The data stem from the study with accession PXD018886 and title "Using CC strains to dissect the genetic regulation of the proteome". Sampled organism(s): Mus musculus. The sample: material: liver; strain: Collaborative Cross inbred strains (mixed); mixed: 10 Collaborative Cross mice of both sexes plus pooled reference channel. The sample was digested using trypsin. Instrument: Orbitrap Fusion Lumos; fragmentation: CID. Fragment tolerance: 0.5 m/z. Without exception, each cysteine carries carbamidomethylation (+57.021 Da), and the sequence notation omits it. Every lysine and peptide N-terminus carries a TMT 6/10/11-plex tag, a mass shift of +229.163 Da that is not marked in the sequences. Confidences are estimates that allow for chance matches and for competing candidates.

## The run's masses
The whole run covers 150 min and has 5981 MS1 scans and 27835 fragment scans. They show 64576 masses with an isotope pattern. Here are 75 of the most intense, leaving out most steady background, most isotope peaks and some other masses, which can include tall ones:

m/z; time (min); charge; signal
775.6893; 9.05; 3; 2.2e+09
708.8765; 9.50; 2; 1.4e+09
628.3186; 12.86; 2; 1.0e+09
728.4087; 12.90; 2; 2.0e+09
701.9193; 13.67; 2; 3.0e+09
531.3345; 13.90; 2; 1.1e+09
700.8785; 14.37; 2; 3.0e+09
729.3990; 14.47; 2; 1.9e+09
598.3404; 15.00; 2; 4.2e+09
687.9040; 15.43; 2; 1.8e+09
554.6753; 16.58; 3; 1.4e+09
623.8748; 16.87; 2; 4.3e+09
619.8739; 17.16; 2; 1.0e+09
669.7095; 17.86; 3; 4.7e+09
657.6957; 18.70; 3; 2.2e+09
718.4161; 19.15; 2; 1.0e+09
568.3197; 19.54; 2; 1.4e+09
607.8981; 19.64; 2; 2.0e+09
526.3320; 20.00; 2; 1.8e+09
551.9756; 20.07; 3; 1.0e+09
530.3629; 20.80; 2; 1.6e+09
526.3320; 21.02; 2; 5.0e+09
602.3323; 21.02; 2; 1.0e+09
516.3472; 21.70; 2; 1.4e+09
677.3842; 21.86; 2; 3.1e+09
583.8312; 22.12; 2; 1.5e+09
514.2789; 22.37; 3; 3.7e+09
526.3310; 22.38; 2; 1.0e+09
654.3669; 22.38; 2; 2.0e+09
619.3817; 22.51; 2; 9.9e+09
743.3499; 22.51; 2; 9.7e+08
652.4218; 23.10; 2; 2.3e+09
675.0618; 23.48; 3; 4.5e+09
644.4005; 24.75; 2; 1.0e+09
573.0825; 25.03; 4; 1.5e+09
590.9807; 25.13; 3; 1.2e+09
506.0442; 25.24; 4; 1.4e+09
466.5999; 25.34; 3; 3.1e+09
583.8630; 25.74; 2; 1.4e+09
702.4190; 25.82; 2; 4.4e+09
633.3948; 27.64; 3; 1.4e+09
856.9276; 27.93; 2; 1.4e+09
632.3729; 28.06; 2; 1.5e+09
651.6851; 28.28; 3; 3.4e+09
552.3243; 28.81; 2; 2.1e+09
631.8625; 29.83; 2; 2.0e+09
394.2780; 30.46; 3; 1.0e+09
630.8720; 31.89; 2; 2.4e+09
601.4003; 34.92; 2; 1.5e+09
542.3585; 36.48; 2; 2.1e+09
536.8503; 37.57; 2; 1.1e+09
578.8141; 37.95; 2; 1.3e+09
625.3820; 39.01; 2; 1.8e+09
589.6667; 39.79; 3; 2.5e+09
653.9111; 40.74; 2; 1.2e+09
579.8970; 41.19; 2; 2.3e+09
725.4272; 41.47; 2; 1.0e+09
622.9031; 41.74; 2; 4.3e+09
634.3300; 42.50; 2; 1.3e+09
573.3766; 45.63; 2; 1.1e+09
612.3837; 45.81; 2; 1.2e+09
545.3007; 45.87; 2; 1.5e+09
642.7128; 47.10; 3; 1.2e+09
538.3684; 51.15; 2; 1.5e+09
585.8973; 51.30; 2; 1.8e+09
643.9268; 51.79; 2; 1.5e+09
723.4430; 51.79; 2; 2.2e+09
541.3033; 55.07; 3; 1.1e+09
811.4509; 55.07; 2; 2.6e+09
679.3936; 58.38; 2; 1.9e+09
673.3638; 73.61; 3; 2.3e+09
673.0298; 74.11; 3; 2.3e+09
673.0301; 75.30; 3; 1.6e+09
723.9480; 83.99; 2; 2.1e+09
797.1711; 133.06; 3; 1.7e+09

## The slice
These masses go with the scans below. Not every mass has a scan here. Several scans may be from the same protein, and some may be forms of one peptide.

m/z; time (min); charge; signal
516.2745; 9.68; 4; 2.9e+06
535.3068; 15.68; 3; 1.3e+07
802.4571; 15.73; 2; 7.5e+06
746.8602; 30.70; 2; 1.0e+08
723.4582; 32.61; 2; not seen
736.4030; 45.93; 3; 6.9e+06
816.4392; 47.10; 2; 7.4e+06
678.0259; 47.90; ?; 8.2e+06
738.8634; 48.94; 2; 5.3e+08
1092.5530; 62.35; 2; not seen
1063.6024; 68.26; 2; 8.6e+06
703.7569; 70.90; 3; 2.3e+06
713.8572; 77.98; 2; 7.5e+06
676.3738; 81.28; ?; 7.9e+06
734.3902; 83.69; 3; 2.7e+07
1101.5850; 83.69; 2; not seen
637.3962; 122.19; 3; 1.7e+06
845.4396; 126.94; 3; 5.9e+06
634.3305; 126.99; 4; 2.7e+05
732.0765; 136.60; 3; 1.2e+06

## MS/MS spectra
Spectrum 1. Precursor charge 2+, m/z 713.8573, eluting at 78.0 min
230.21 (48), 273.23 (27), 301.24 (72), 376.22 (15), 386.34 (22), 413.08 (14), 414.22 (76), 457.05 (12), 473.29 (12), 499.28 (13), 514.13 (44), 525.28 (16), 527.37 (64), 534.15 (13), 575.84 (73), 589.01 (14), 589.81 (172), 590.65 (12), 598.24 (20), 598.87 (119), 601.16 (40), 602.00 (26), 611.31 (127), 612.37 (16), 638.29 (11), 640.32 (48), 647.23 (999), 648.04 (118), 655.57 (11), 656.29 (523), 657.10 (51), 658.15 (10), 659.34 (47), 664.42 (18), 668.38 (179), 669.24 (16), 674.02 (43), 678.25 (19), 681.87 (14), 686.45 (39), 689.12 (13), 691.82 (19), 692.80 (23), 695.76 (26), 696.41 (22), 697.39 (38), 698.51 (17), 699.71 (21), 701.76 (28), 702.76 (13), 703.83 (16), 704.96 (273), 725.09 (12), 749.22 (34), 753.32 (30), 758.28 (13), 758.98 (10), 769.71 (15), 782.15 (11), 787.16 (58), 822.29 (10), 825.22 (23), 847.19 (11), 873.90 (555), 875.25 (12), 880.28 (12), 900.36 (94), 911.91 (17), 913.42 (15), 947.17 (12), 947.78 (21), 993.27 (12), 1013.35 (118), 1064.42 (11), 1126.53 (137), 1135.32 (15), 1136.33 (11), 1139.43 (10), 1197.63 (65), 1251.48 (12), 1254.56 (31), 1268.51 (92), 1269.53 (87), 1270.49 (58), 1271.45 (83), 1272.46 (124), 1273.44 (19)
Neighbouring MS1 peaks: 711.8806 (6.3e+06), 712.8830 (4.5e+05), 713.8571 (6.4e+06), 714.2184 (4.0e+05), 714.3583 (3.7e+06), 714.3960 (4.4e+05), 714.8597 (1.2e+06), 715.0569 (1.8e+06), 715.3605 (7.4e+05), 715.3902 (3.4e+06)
First choice: ALLLLCGGEDD plus a sodium ion in place of a proton (+21.982 Da), site not determined
Probability: 90%
Ion assignments: a1 273.23, b1 301.24, a2 386.34, b2 414.22, y5 514.13, b3 527.37, b4 640.32, y6 674.02, p-H2O++ 704.96, b5 753.32, y7 787.16, y8 900.36, y9 1013.35, y10 1126.53, b10 1271.45

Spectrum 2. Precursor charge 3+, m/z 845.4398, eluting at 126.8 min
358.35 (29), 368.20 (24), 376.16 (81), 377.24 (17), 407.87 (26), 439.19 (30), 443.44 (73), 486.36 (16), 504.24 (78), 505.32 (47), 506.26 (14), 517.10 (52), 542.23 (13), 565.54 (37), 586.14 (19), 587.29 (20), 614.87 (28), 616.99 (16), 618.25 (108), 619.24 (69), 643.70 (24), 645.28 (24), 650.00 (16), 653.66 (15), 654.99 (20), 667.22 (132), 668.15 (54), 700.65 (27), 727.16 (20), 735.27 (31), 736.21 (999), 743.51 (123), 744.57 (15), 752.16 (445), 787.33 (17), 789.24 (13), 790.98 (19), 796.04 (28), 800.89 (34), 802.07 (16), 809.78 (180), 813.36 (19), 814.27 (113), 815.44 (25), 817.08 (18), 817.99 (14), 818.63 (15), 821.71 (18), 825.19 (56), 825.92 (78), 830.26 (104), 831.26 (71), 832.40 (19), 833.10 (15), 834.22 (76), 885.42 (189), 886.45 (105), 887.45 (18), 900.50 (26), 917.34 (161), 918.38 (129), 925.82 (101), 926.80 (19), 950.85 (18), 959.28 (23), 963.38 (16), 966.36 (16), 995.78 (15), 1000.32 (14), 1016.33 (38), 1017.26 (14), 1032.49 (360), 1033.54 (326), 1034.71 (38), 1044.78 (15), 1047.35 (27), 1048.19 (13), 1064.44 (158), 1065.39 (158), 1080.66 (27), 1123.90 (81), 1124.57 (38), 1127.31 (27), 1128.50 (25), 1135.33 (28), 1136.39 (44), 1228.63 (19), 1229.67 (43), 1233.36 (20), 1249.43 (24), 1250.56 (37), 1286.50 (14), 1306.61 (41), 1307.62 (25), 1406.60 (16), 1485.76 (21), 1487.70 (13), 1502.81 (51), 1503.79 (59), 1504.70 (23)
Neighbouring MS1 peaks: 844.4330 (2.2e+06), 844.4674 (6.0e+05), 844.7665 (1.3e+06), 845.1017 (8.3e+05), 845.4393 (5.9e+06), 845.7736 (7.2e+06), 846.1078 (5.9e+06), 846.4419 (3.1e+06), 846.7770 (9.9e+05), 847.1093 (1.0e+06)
First choice: QFLPVAFPVGNAFSYYQSNR
Probability: 99%
Ion assignments: y3 376.16, y3 iso1 377.24, y4 504.24, b3 618.25, y5 667.22, y5 iso1 668.15, b12++ 736.21, y13++ 752.16, b13++ 809.78, b5 814.27, b5 iso1 815.44, y6 830.26, y6 iso1 831.26, b6 885.42, b6 iso1 886.45, y7 917.34, b15-H2O++ or b15-NH3++ 925.82, b7 1032.49, y8-NH3 1047.35, y8-NH3 iso1 1048.19, y8 1064.44, b18++ 1123.90, y9 1135.33, y10 1249.43, y11 1306.61, y11 iso1 1307.62

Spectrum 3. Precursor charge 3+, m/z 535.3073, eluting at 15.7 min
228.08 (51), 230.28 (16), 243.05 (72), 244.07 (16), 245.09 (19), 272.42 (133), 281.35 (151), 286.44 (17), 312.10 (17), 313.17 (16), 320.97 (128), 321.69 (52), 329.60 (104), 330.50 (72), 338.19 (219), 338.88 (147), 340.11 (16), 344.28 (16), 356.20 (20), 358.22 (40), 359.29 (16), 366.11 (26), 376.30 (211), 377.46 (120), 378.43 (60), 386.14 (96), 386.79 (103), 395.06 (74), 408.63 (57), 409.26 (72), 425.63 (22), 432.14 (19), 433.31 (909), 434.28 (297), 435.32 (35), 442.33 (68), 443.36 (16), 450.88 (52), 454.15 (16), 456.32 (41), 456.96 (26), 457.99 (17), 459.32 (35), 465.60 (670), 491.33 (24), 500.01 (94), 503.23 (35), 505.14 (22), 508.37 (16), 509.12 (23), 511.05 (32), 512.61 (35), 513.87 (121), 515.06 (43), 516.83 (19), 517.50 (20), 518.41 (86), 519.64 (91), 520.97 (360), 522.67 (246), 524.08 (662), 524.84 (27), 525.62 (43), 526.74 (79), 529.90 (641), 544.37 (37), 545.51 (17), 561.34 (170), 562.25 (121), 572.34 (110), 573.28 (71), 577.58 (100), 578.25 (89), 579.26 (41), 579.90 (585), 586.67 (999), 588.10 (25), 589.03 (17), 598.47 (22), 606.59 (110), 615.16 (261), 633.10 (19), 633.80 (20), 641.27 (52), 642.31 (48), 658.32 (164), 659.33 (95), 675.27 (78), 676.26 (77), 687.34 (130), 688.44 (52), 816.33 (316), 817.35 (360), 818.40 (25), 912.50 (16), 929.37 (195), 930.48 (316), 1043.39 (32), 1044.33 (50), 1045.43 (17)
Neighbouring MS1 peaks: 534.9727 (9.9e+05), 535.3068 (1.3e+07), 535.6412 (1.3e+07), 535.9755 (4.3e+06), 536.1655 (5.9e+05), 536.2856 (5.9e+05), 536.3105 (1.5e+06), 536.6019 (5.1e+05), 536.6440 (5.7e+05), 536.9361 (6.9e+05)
First choice: QTLDELNQGK
Probability: 99%
Ion assignments: y3++ 281.35, y4++ 338.19, y1 376.30, y2 433.31, y2 iso1 434.28, b6++ 465.60, b7++ 522.67, y3 561.34, b3 572.34, b8++ 586.67, y4-NH3 658.32, b4 687.34, b4 iso1 688.44, b5 816.33, b6 929.37

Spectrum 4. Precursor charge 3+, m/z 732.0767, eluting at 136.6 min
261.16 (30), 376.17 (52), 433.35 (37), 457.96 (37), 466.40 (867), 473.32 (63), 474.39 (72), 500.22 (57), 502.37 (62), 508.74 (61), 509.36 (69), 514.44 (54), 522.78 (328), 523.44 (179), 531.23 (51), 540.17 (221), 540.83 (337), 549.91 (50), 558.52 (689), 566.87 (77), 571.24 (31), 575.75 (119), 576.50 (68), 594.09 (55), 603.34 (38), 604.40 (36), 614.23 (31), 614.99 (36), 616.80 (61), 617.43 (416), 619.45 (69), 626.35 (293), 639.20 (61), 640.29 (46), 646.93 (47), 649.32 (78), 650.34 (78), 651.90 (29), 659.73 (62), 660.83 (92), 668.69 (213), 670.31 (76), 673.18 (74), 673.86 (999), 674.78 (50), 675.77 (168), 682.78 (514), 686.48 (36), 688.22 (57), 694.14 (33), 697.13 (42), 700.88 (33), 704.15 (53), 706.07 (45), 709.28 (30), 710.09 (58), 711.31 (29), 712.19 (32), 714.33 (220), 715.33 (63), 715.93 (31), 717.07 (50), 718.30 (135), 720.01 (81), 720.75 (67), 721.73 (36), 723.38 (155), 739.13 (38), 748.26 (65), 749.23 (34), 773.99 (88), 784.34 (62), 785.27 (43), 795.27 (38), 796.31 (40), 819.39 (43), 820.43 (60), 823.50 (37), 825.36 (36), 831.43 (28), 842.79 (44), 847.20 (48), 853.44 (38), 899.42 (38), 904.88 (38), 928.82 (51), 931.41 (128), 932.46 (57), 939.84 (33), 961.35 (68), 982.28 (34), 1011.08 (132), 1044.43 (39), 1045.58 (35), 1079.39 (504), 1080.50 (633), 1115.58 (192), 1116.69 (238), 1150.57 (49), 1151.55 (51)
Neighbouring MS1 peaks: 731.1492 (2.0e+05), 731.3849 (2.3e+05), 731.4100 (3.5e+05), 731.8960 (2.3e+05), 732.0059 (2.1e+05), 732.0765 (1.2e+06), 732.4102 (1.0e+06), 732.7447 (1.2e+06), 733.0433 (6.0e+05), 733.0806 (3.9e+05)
First choice: IEVVNM(ox)LAPYAVFDIVR
Probability: 90%
Ion assignments: b6++ 466.40, y4 502.37, b7++ 522.78, y9++ 540.17, b8++ 558.52, b3 571.24, y10++ 575.75, y5 649.32, b4 670.31, y6 748.26, y6 iso1 749.23, b5 784.34, y7 819.39, b6 931.41, b6 iso1 932.46, b7 1044.43, y9 1079.39, b8 1115.58, y10 1150.57

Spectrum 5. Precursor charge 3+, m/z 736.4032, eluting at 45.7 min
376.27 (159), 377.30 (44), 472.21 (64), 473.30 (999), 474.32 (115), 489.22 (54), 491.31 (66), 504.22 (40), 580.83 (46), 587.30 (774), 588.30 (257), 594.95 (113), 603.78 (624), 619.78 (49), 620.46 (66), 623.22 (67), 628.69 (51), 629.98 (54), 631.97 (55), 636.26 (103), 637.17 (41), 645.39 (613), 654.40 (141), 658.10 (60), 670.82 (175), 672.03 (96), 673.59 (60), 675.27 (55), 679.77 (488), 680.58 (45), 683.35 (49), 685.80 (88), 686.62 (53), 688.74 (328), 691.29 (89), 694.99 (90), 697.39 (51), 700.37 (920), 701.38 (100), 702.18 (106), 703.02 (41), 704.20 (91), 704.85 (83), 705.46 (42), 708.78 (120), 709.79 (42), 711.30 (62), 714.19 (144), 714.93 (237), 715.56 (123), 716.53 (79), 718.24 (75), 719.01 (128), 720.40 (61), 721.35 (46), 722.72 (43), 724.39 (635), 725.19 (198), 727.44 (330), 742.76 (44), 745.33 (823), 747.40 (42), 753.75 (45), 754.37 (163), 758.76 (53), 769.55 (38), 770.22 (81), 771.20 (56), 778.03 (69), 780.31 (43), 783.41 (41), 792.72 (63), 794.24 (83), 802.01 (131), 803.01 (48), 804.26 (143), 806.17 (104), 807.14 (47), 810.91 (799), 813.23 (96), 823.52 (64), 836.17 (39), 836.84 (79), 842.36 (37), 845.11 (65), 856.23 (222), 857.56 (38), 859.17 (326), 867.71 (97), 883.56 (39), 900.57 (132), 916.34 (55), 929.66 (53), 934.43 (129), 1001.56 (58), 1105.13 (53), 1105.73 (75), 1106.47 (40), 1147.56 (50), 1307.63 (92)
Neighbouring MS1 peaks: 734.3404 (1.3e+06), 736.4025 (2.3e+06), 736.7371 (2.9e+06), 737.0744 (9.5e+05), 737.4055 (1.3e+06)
First choice: CVVSMQGNTTSIINPK
Probability: 99%
Ion assignments: y1 376.27, y1 iso1 377.30, y2 473.30, y2 iso1 474.32, b2 489.22, y3 587.30, b9-H2O++ 594.95, b9++ 603.78, b10-H2O++ 645.39, b10++ 654.40, b4 675.27, y4-NH3 683.35, b11-H2O++ 688.74, y4 700.37, b12-H2O++ 745.33, b12++ 754.37, b13++ or y13++ 810.91, y6-NH3 883.56, y6 900.57, b6 934.43, y7 1001.56, b10 1307.63

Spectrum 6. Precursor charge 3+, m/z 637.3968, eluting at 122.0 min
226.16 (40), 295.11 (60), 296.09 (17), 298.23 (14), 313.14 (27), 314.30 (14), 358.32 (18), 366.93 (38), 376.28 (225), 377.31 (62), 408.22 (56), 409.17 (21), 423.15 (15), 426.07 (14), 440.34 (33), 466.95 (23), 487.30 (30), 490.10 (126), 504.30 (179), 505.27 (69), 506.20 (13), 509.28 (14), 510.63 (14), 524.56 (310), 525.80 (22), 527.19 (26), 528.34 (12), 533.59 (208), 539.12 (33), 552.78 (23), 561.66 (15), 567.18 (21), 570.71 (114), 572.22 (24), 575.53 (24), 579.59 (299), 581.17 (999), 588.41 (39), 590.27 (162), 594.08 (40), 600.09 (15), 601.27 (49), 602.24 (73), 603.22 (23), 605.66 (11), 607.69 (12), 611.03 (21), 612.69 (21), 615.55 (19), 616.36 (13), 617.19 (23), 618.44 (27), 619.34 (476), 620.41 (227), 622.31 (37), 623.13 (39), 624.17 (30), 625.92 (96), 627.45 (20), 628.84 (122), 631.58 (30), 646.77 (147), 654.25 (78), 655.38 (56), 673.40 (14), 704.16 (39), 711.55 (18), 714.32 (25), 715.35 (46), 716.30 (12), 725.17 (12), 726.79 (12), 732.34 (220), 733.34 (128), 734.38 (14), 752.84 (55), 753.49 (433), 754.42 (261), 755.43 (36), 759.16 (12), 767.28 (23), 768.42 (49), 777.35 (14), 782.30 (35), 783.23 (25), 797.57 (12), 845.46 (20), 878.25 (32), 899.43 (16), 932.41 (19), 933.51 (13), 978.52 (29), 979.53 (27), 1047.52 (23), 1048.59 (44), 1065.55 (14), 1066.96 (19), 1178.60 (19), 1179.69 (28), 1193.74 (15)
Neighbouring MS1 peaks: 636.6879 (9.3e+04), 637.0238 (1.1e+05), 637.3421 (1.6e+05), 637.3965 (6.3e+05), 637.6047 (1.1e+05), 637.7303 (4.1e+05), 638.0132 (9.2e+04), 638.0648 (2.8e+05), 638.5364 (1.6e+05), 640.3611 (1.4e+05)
First choice: PLSLLPQSLLDQK
Probability: 99%
Ion assignments: y1 376.28, y1 iso1 377.31, b2 440.34, y6++ 466.95, y2-NH3 487.30, b7++ 490.10, y2 504.30, y2 iso1 505.27, b8-H2O++ 524.56, b8++ 533.59, y8++ 579.59, b9-H2O++ 581.17, b9++ 590.27, y3 619.34, y3 iso1 620.41, b10++ 646.77, y4 732.34, y4 iso1 733.34, b5 753.49, b5 iso1 754.42, b7 978.52, b8-NH3 1048.59

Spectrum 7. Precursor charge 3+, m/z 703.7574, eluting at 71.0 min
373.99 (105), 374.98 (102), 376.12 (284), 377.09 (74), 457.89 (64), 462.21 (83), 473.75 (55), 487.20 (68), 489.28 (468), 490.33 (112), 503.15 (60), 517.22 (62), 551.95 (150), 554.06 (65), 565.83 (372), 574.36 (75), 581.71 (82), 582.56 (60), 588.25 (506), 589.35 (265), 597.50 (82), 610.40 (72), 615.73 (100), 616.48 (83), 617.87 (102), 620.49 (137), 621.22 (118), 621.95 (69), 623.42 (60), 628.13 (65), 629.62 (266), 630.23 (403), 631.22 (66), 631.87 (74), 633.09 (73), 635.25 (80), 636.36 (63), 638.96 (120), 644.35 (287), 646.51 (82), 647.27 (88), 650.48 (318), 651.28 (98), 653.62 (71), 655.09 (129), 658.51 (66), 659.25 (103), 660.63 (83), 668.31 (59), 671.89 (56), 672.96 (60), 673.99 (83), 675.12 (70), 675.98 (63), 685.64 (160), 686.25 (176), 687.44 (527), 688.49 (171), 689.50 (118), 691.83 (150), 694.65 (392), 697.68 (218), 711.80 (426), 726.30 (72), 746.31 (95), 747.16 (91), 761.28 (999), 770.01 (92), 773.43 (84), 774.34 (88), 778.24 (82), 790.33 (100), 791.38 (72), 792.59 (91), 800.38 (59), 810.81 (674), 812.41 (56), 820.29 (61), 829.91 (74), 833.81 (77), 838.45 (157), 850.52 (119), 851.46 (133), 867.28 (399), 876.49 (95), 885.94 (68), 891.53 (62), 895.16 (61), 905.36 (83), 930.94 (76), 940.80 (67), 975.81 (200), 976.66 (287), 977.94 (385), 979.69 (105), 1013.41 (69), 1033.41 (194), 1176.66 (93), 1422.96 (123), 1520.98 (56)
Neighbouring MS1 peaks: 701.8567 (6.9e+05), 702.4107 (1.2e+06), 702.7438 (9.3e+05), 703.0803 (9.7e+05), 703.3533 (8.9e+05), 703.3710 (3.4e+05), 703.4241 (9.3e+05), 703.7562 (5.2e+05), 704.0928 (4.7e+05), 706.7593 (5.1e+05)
First choice: QLRPLYEEYVVLK isolated at M+1
Probability: 90%
Ion assignments: y1 376.12, y1 iso1 377.09, y2 489.28, b7++ 565.83, y3 588.25, b8++ 630.23, y4 687.44, y4 iso1 688.49, p-H2O+++ 697.68, b9++ 711.80, b10++ 761.28, b11++ 810.81, y5 850.52, b12++ 867.28, y12++ 876.49, y6 979.69

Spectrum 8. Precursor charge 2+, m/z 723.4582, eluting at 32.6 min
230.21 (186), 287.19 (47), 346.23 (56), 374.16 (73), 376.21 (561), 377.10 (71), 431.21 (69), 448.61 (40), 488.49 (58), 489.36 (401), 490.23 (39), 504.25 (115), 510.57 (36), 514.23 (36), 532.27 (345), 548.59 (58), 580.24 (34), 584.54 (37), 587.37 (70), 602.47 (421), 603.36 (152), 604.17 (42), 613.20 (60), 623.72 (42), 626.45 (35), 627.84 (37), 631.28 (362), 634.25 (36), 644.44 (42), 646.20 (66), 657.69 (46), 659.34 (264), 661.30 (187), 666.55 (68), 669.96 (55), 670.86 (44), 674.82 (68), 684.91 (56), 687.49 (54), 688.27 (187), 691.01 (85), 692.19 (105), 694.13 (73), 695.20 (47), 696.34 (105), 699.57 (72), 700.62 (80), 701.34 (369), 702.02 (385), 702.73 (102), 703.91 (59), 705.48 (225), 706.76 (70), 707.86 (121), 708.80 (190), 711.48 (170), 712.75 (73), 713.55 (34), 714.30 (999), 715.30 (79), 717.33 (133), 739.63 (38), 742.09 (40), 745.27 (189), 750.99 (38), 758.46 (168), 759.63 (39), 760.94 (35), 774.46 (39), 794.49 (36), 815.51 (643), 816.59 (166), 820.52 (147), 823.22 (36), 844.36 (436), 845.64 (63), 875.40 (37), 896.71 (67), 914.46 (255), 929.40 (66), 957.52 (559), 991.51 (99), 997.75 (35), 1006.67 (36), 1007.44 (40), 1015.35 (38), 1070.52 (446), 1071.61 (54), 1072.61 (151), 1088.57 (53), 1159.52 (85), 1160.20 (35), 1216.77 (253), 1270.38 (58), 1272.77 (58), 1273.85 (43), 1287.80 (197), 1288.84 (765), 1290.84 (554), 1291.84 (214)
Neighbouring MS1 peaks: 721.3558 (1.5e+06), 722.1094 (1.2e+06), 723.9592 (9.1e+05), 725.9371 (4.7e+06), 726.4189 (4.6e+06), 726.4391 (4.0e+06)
First choice: GSGTVGGVLLK
Probability: 99%
Ion assignments: b1 287.19, a2 346.23, b2 374.16, y1 376.21, y1 iso1 377.10, b3 431.21, y2 489.36, y2 iso1 490.23, a4 504.25, b4-H2O 514.23, b4 532.27, y10++ 580.24, y3 602.47, y3 iso1 603.36, b5-H2O 613.20, b5 631.28, b6 688.27, y4 701.34, p-H2O++ 714.30, a7 717.33, b7 745.27, y5 758.46, y5 iso1 759.63, y6 815.51, y6 iso1 816.59, b8 844.36, y7 914.46, b9 957.52, b10 1070.52, b10 iso1 1071.61, y9 1072.61, y10 1159.52

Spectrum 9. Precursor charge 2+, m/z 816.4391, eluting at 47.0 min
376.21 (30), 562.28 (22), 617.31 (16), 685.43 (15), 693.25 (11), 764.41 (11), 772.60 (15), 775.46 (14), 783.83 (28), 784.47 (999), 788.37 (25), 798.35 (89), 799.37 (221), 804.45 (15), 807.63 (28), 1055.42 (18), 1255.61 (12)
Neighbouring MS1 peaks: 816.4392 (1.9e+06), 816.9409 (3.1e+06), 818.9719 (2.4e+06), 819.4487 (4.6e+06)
First choice: M(ox)SIYQAMWK
Probability: 90%
Ion assignments: y1 376.21, y2 562.28, y3 693.25, y4 764.41, p-H2O++ 807.63, y8 1255.61

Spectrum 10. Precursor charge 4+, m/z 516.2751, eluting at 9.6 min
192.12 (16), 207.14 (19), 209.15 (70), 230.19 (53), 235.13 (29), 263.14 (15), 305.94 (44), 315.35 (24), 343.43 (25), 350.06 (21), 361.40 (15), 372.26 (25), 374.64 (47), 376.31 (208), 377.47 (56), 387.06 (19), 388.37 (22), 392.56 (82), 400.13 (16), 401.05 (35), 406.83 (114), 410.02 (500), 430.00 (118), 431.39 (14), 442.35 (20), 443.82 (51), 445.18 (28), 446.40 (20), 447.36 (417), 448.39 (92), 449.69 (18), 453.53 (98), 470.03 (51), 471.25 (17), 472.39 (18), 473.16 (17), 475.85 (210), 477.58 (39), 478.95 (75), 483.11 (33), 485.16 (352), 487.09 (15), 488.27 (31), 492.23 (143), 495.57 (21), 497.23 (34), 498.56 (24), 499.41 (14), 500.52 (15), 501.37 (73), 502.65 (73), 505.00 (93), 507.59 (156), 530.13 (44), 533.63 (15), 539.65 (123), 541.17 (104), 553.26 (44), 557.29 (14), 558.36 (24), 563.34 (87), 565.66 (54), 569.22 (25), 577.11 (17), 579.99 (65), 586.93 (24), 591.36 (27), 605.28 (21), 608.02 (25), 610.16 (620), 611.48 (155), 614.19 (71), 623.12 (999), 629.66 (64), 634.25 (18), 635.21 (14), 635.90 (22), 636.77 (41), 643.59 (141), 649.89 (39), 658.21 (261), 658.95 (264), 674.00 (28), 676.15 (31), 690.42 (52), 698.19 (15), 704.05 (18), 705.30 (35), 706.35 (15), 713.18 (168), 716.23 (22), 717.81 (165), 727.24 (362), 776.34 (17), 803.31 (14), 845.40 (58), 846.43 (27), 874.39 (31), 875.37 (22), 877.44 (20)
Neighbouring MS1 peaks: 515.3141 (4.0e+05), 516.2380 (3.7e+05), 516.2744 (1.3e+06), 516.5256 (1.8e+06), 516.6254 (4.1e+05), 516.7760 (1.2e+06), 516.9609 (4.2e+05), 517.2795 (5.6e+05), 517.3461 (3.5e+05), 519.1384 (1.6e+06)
First choice: TVAQSEHFDAHYAK
Probability: 99%
Ion assignments: y1 376.31, y1 iso1 377.47, y8+++ 406.83, y5++ 410.02, y2 447.36, y2 iso1 448.39, b11+++ 485.16, b7++ 492.23, b3 501.37, y7++ 541.17, y3 610.16, b9++ 623.12, b10++ 658.21, b5 716.23, y10++ or b11-H2O++ 717.81, b11++ 727.24, b6 845.40, b6 iso1 846.43

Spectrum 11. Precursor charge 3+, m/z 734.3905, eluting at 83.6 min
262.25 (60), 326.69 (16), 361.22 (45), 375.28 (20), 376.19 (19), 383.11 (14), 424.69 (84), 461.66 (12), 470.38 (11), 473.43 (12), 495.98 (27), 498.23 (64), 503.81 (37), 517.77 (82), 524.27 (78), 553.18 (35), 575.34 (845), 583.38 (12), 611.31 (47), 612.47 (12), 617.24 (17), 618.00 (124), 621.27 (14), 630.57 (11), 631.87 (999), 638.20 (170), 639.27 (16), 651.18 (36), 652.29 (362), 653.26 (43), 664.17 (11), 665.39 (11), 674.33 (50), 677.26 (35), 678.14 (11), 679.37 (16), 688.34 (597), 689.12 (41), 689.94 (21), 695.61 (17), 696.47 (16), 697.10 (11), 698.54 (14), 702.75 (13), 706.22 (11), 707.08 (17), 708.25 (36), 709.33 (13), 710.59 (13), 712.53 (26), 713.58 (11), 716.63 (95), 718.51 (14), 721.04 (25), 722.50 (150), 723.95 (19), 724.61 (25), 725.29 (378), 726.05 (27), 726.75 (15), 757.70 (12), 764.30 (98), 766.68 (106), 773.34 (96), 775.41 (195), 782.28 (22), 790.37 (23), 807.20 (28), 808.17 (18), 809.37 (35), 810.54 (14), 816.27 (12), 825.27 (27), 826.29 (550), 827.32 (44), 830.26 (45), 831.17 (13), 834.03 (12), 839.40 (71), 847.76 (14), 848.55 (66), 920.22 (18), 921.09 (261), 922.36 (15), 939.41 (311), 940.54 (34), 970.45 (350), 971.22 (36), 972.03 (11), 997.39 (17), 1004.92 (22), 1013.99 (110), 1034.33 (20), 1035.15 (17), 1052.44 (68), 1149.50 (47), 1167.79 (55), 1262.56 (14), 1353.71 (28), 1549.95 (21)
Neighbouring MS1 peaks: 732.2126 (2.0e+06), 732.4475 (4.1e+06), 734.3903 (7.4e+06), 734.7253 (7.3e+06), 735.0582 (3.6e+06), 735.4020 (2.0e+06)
First choice: GHEVPVWDILTSNYVSR
Probability: 99%
Ion assignments: y2 262.25, y3 361.22, b6++ 424.69, b7++ or y9-H2O++ 517.77, y4 524.27, b3 553.18, b8++ 575.34, b9++ 631.87, y5 638.20, y5 iso1 639.27, b4 652.29, b4 iso1 653.26, y11++ 677.26, b10++ 688.34, y6-NH3 708.25, y6-NH3 iso1 709.33, y6 725.29, y13-H2O++ or y13-NH3++ 766.68, b12-H2O++ 773.34, y13++ 775.41, b12++ 782.28, y7-NH3 809.37, y7-NH3 iso1 810.54, y7 826.29, y7 iso1 827.32, b13++ 839.40, b6 848.55, b14++ 921.09, y8 939.41, y8 iso1 940.54, b15++ 970.45, b16-H2O++ 1004.92, b16++ 1013.99, y9 1052.44, b8 1149.50, y11 1353.71

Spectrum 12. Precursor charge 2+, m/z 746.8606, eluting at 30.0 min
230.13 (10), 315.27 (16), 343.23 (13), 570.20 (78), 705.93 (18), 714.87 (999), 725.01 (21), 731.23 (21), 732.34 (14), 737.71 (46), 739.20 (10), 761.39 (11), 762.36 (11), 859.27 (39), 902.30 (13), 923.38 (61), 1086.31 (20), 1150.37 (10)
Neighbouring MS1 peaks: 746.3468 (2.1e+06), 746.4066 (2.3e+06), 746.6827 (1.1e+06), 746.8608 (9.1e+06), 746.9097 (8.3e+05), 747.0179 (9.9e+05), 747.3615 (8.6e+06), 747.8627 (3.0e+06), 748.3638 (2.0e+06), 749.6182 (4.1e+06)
First choice: IM(ox)TGCDFTFR
Probability: 55%
Lower-ranked matches: LM(ox)TGCDFTFR 30%
The I/L forms fit the peaks equally well.
Ion assignments (top candidate): a1 315.27, b1 343.23, y4 570.20, p-H2O++ 737.71, b6 923.38

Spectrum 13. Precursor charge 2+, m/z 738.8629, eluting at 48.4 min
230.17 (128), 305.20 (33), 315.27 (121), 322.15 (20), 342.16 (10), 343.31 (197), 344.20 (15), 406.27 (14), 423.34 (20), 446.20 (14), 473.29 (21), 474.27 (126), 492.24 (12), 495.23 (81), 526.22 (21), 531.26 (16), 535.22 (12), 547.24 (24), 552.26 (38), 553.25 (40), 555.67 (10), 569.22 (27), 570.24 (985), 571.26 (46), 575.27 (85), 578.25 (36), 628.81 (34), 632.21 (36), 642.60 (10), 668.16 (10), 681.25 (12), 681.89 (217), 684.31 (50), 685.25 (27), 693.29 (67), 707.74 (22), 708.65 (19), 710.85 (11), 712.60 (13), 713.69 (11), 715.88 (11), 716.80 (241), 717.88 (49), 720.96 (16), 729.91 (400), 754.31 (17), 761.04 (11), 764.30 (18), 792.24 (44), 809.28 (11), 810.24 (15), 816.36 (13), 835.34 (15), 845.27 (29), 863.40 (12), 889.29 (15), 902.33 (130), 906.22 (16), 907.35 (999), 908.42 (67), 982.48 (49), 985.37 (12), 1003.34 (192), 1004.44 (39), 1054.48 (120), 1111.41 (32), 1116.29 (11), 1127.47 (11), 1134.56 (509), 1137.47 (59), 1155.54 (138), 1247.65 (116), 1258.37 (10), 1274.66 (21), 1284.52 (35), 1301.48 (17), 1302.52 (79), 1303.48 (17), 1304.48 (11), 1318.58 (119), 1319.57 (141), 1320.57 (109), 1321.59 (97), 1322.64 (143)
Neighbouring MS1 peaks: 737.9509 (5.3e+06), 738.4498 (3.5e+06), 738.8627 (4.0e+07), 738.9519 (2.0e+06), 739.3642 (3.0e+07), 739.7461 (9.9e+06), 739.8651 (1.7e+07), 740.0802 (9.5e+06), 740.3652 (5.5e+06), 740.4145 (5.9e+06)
First choice: IMTGCDFTFR
Probability: 65%
Lower-ranked matches: LMTGCDFTFR 35%
The I/L forms fit the peaks equally well.
Ion assignments (top candidate): y2-NH3 305.20, a1 315.27, y2 322.15, b1 or y5++ 343.31, b2 474.27, a3 547.24, y4-H2O 552.26, y4-NH3 553.25, y4 570.24, y4 iso1 571.26, b3 575.27, b4 632.21, p-H2O++ 729.91, b5 792.24, y6 845.27, y7 902.33, b6 907.35, b6 iso1 908.42, y8 1003.34, y8 iso1 1004.44, b7 1054.48, y9 1134.56, b8-H2O 1137.47, b8 1155.54, a9 1274.66, b9-H2O 1284.52, b9 1302.52, b9 iso1 1303.48

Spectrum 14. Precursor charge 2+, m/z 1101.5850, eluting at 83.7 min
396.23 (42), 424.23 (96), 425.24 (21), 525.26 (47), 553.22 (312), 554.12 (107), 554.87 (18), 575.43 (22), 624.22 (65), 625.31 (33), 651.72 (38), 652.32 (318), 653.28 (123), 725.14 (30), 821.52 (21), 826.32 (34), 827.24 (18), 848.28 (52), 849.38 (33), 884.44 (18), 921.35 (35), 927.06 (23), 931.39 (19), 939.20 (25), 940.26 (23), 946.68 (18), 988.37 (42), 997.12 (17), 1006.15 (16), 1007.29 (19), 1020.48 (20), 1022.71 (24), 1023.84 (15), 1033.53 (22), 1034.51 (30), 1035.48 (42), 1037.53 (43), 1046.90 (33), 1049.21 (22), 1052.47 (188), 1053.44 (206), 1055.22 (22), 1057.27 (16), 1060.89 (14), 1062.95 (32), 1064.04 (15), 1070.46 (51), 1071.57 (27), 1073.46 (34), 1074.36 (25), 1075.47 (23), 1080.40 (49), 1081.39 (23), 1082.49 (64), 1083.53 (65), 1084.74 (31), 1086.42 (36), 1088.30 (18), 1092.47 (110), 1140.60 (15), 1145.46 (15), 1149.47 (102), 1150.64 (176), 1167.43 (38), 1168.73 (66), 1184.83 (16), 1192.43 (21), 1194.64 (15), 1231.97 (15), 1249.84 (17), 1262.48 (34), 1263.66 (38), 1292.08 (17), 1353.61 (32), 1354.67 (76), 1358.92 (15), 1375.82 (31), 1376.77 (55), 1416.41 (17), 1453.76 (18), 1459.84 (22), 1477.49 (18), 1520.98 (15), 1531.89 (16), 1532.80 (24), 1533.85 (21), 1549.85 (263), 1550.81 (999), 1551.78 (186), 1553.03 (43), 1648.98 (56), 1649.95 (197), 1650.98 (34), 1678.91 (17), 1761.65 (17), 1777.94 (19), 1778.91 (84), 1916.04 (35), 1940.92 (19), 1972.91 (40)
First choice: GHEVPVWDILTSNYVSR isolated at M+1
Probability: 70%
Lower-ranked matches: GHEVPVWDILTSN(deam)YVSR 30%
Either deamidation, or the instrument picked a heavier isotope.
Ion assignments (top candidate): a2 396.23, b2 424.23, b2 iso1 425.24, a3 525.26, b3 553.22, b3 iso1 554.12, a4 624.22, b4 652.32, b4 iso1 653.28, y6 725.14, y7 826.32, y7 iso1 827.24, b6 848.28, b6 iso1 849.38, y8-H2O 921.35, y9-NH3 1035.48, y9 1052.47, b8 1149.47, y10-NH3 1150.64, y10 1167.43, b9 1262.48, y11 1353.61, b10 1375.82, y13-NH3 1532.80, y13-NH3 iso1 1533.85, y13 1549.85, y14 1648.98, a13 1649.95

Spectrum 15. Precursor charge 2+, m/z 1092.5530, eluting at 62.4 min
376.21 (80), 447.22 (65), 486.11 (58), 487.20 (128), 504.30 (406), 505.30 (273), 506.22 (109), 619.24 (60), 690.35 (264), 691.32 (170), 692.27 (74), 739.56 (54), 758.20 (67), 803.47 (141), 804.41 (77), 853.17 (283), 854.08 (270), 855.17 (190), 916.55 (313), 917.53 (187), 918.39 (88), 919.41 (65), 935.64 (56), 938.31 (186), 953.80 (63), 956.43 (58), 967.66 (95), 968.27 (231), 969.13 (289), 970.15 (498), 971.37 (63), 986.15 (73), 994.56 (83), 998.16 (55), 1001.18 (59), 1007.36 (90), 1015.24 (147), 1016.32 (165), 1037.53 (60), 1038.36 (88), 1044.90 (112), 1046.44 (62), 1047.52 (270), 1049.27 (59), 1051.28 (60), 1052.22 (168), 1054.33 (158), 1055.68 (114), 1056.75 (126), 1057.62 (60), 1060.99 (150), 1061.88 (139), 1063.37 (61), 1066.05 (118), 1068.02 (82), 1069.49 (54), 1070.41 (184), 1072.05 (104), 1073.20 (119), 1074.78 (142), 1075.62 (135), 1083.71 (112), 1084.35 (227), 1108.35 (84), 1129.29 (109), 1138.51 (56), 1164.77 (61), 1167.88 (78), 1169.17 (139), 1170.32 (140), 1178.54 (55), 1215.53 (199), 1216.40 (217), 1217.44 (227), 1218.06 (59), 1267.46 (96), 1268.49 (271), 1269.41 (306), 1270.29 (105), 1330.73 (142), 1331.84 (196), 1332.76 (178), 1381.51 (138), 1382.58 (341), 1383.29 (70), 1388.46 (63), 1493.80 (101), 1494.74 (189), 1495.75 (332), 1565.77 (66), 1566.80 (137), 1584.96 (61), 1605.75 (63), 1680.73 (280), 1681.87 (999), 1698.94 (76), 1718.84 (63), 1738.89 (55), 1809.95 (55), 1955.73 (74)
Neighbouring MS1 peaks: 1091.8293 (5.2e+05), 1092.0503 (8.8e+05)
First choice: GCMCDDSLVLIADQK isolated at M+1
Probability: 99%
Ion assignments: y1 376.21, b2 447.22, y2-NH3 487.20, y2 504.30, y3 619.24, y4 690.35, y5 803.47, y5 iso1 804.41, b5 853.17, y6 916.55, y6 iso1 917.53, b6 968.27, b9 1267.46, y10 1330.73, y12 1605.75, y13-H2O 1718.84

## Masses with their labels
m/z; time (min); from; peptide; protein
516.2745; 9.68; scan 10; TVAQSEHFDAHYAK; Sult1a1
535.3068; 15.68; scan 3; QTLDELNQGK; Eppk1
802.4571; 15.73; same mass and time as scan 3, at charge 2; QTLDELNQGK; Eppk1
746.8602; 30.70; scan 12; IM(ox)TGCDFTFR (I or L uncertain); Sult1a1
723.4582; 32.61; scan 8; GSGTVGGVLLK; Eppk1
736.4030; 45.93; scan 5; CVVSMQGNTTSIINPK; Kif1c
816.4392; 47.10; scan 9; M(ox)SIYQAMWK; Eppk1
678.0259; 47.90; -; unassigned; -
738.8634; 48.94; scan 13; IMTGCDFTFR (I or L uncertain); Sult1a1
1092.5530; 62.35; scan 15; GCMCDDSLVLIADQK isolated at M+1; Eppk1
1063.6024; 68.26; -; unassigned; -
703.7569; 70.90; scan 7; QLRPLYEEYVVLK isolated at M+1; -
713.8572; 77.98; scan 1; ALLLLCGGEDD with a sodium ion in place of a proton (+21.982 Da); the site is not settled; Anxa5
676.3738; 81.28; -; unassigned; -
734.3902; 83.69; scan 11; GHEVPVWDILTSNYVSR; Eppk1
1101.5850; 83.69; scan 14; GHEVPVWDILTSNYVSR isolated at M+1 (uncertain); Eppk1
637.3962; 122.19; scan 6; PLSLLPQSLLDQK; Sult1a1
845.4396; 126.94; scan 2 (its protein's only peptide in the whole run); QFLPVAFPVGNAFSYYQSNR; Atp13a1 (rests on one peptide)
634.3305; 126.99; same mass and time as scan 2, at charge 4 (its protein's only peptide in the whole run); QFLPVAFPVGNAFSYYQSNR; Atp13a1 (rests on one peptide)
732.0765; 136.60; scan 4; IEVVNM(ox)LAPYAVFDIVR; Erlin1

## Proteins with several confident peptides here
- Scans 3, 8, 9, 11, 14 and 15: 5 peptides of Epiplakin (Eppk1, Q8R0W0). These scans cover residues 936-946, 1550-1559, 2042-2056, 2251-2259 and 2531-2547 of its 6548 residues.
- Scans 6, 10, 12 and 13: 3 peptides of Sulfotransferase 1A1 (Sult1a1, P52840). These scans cover residues 106-118 and 265-288 of its 291 residues.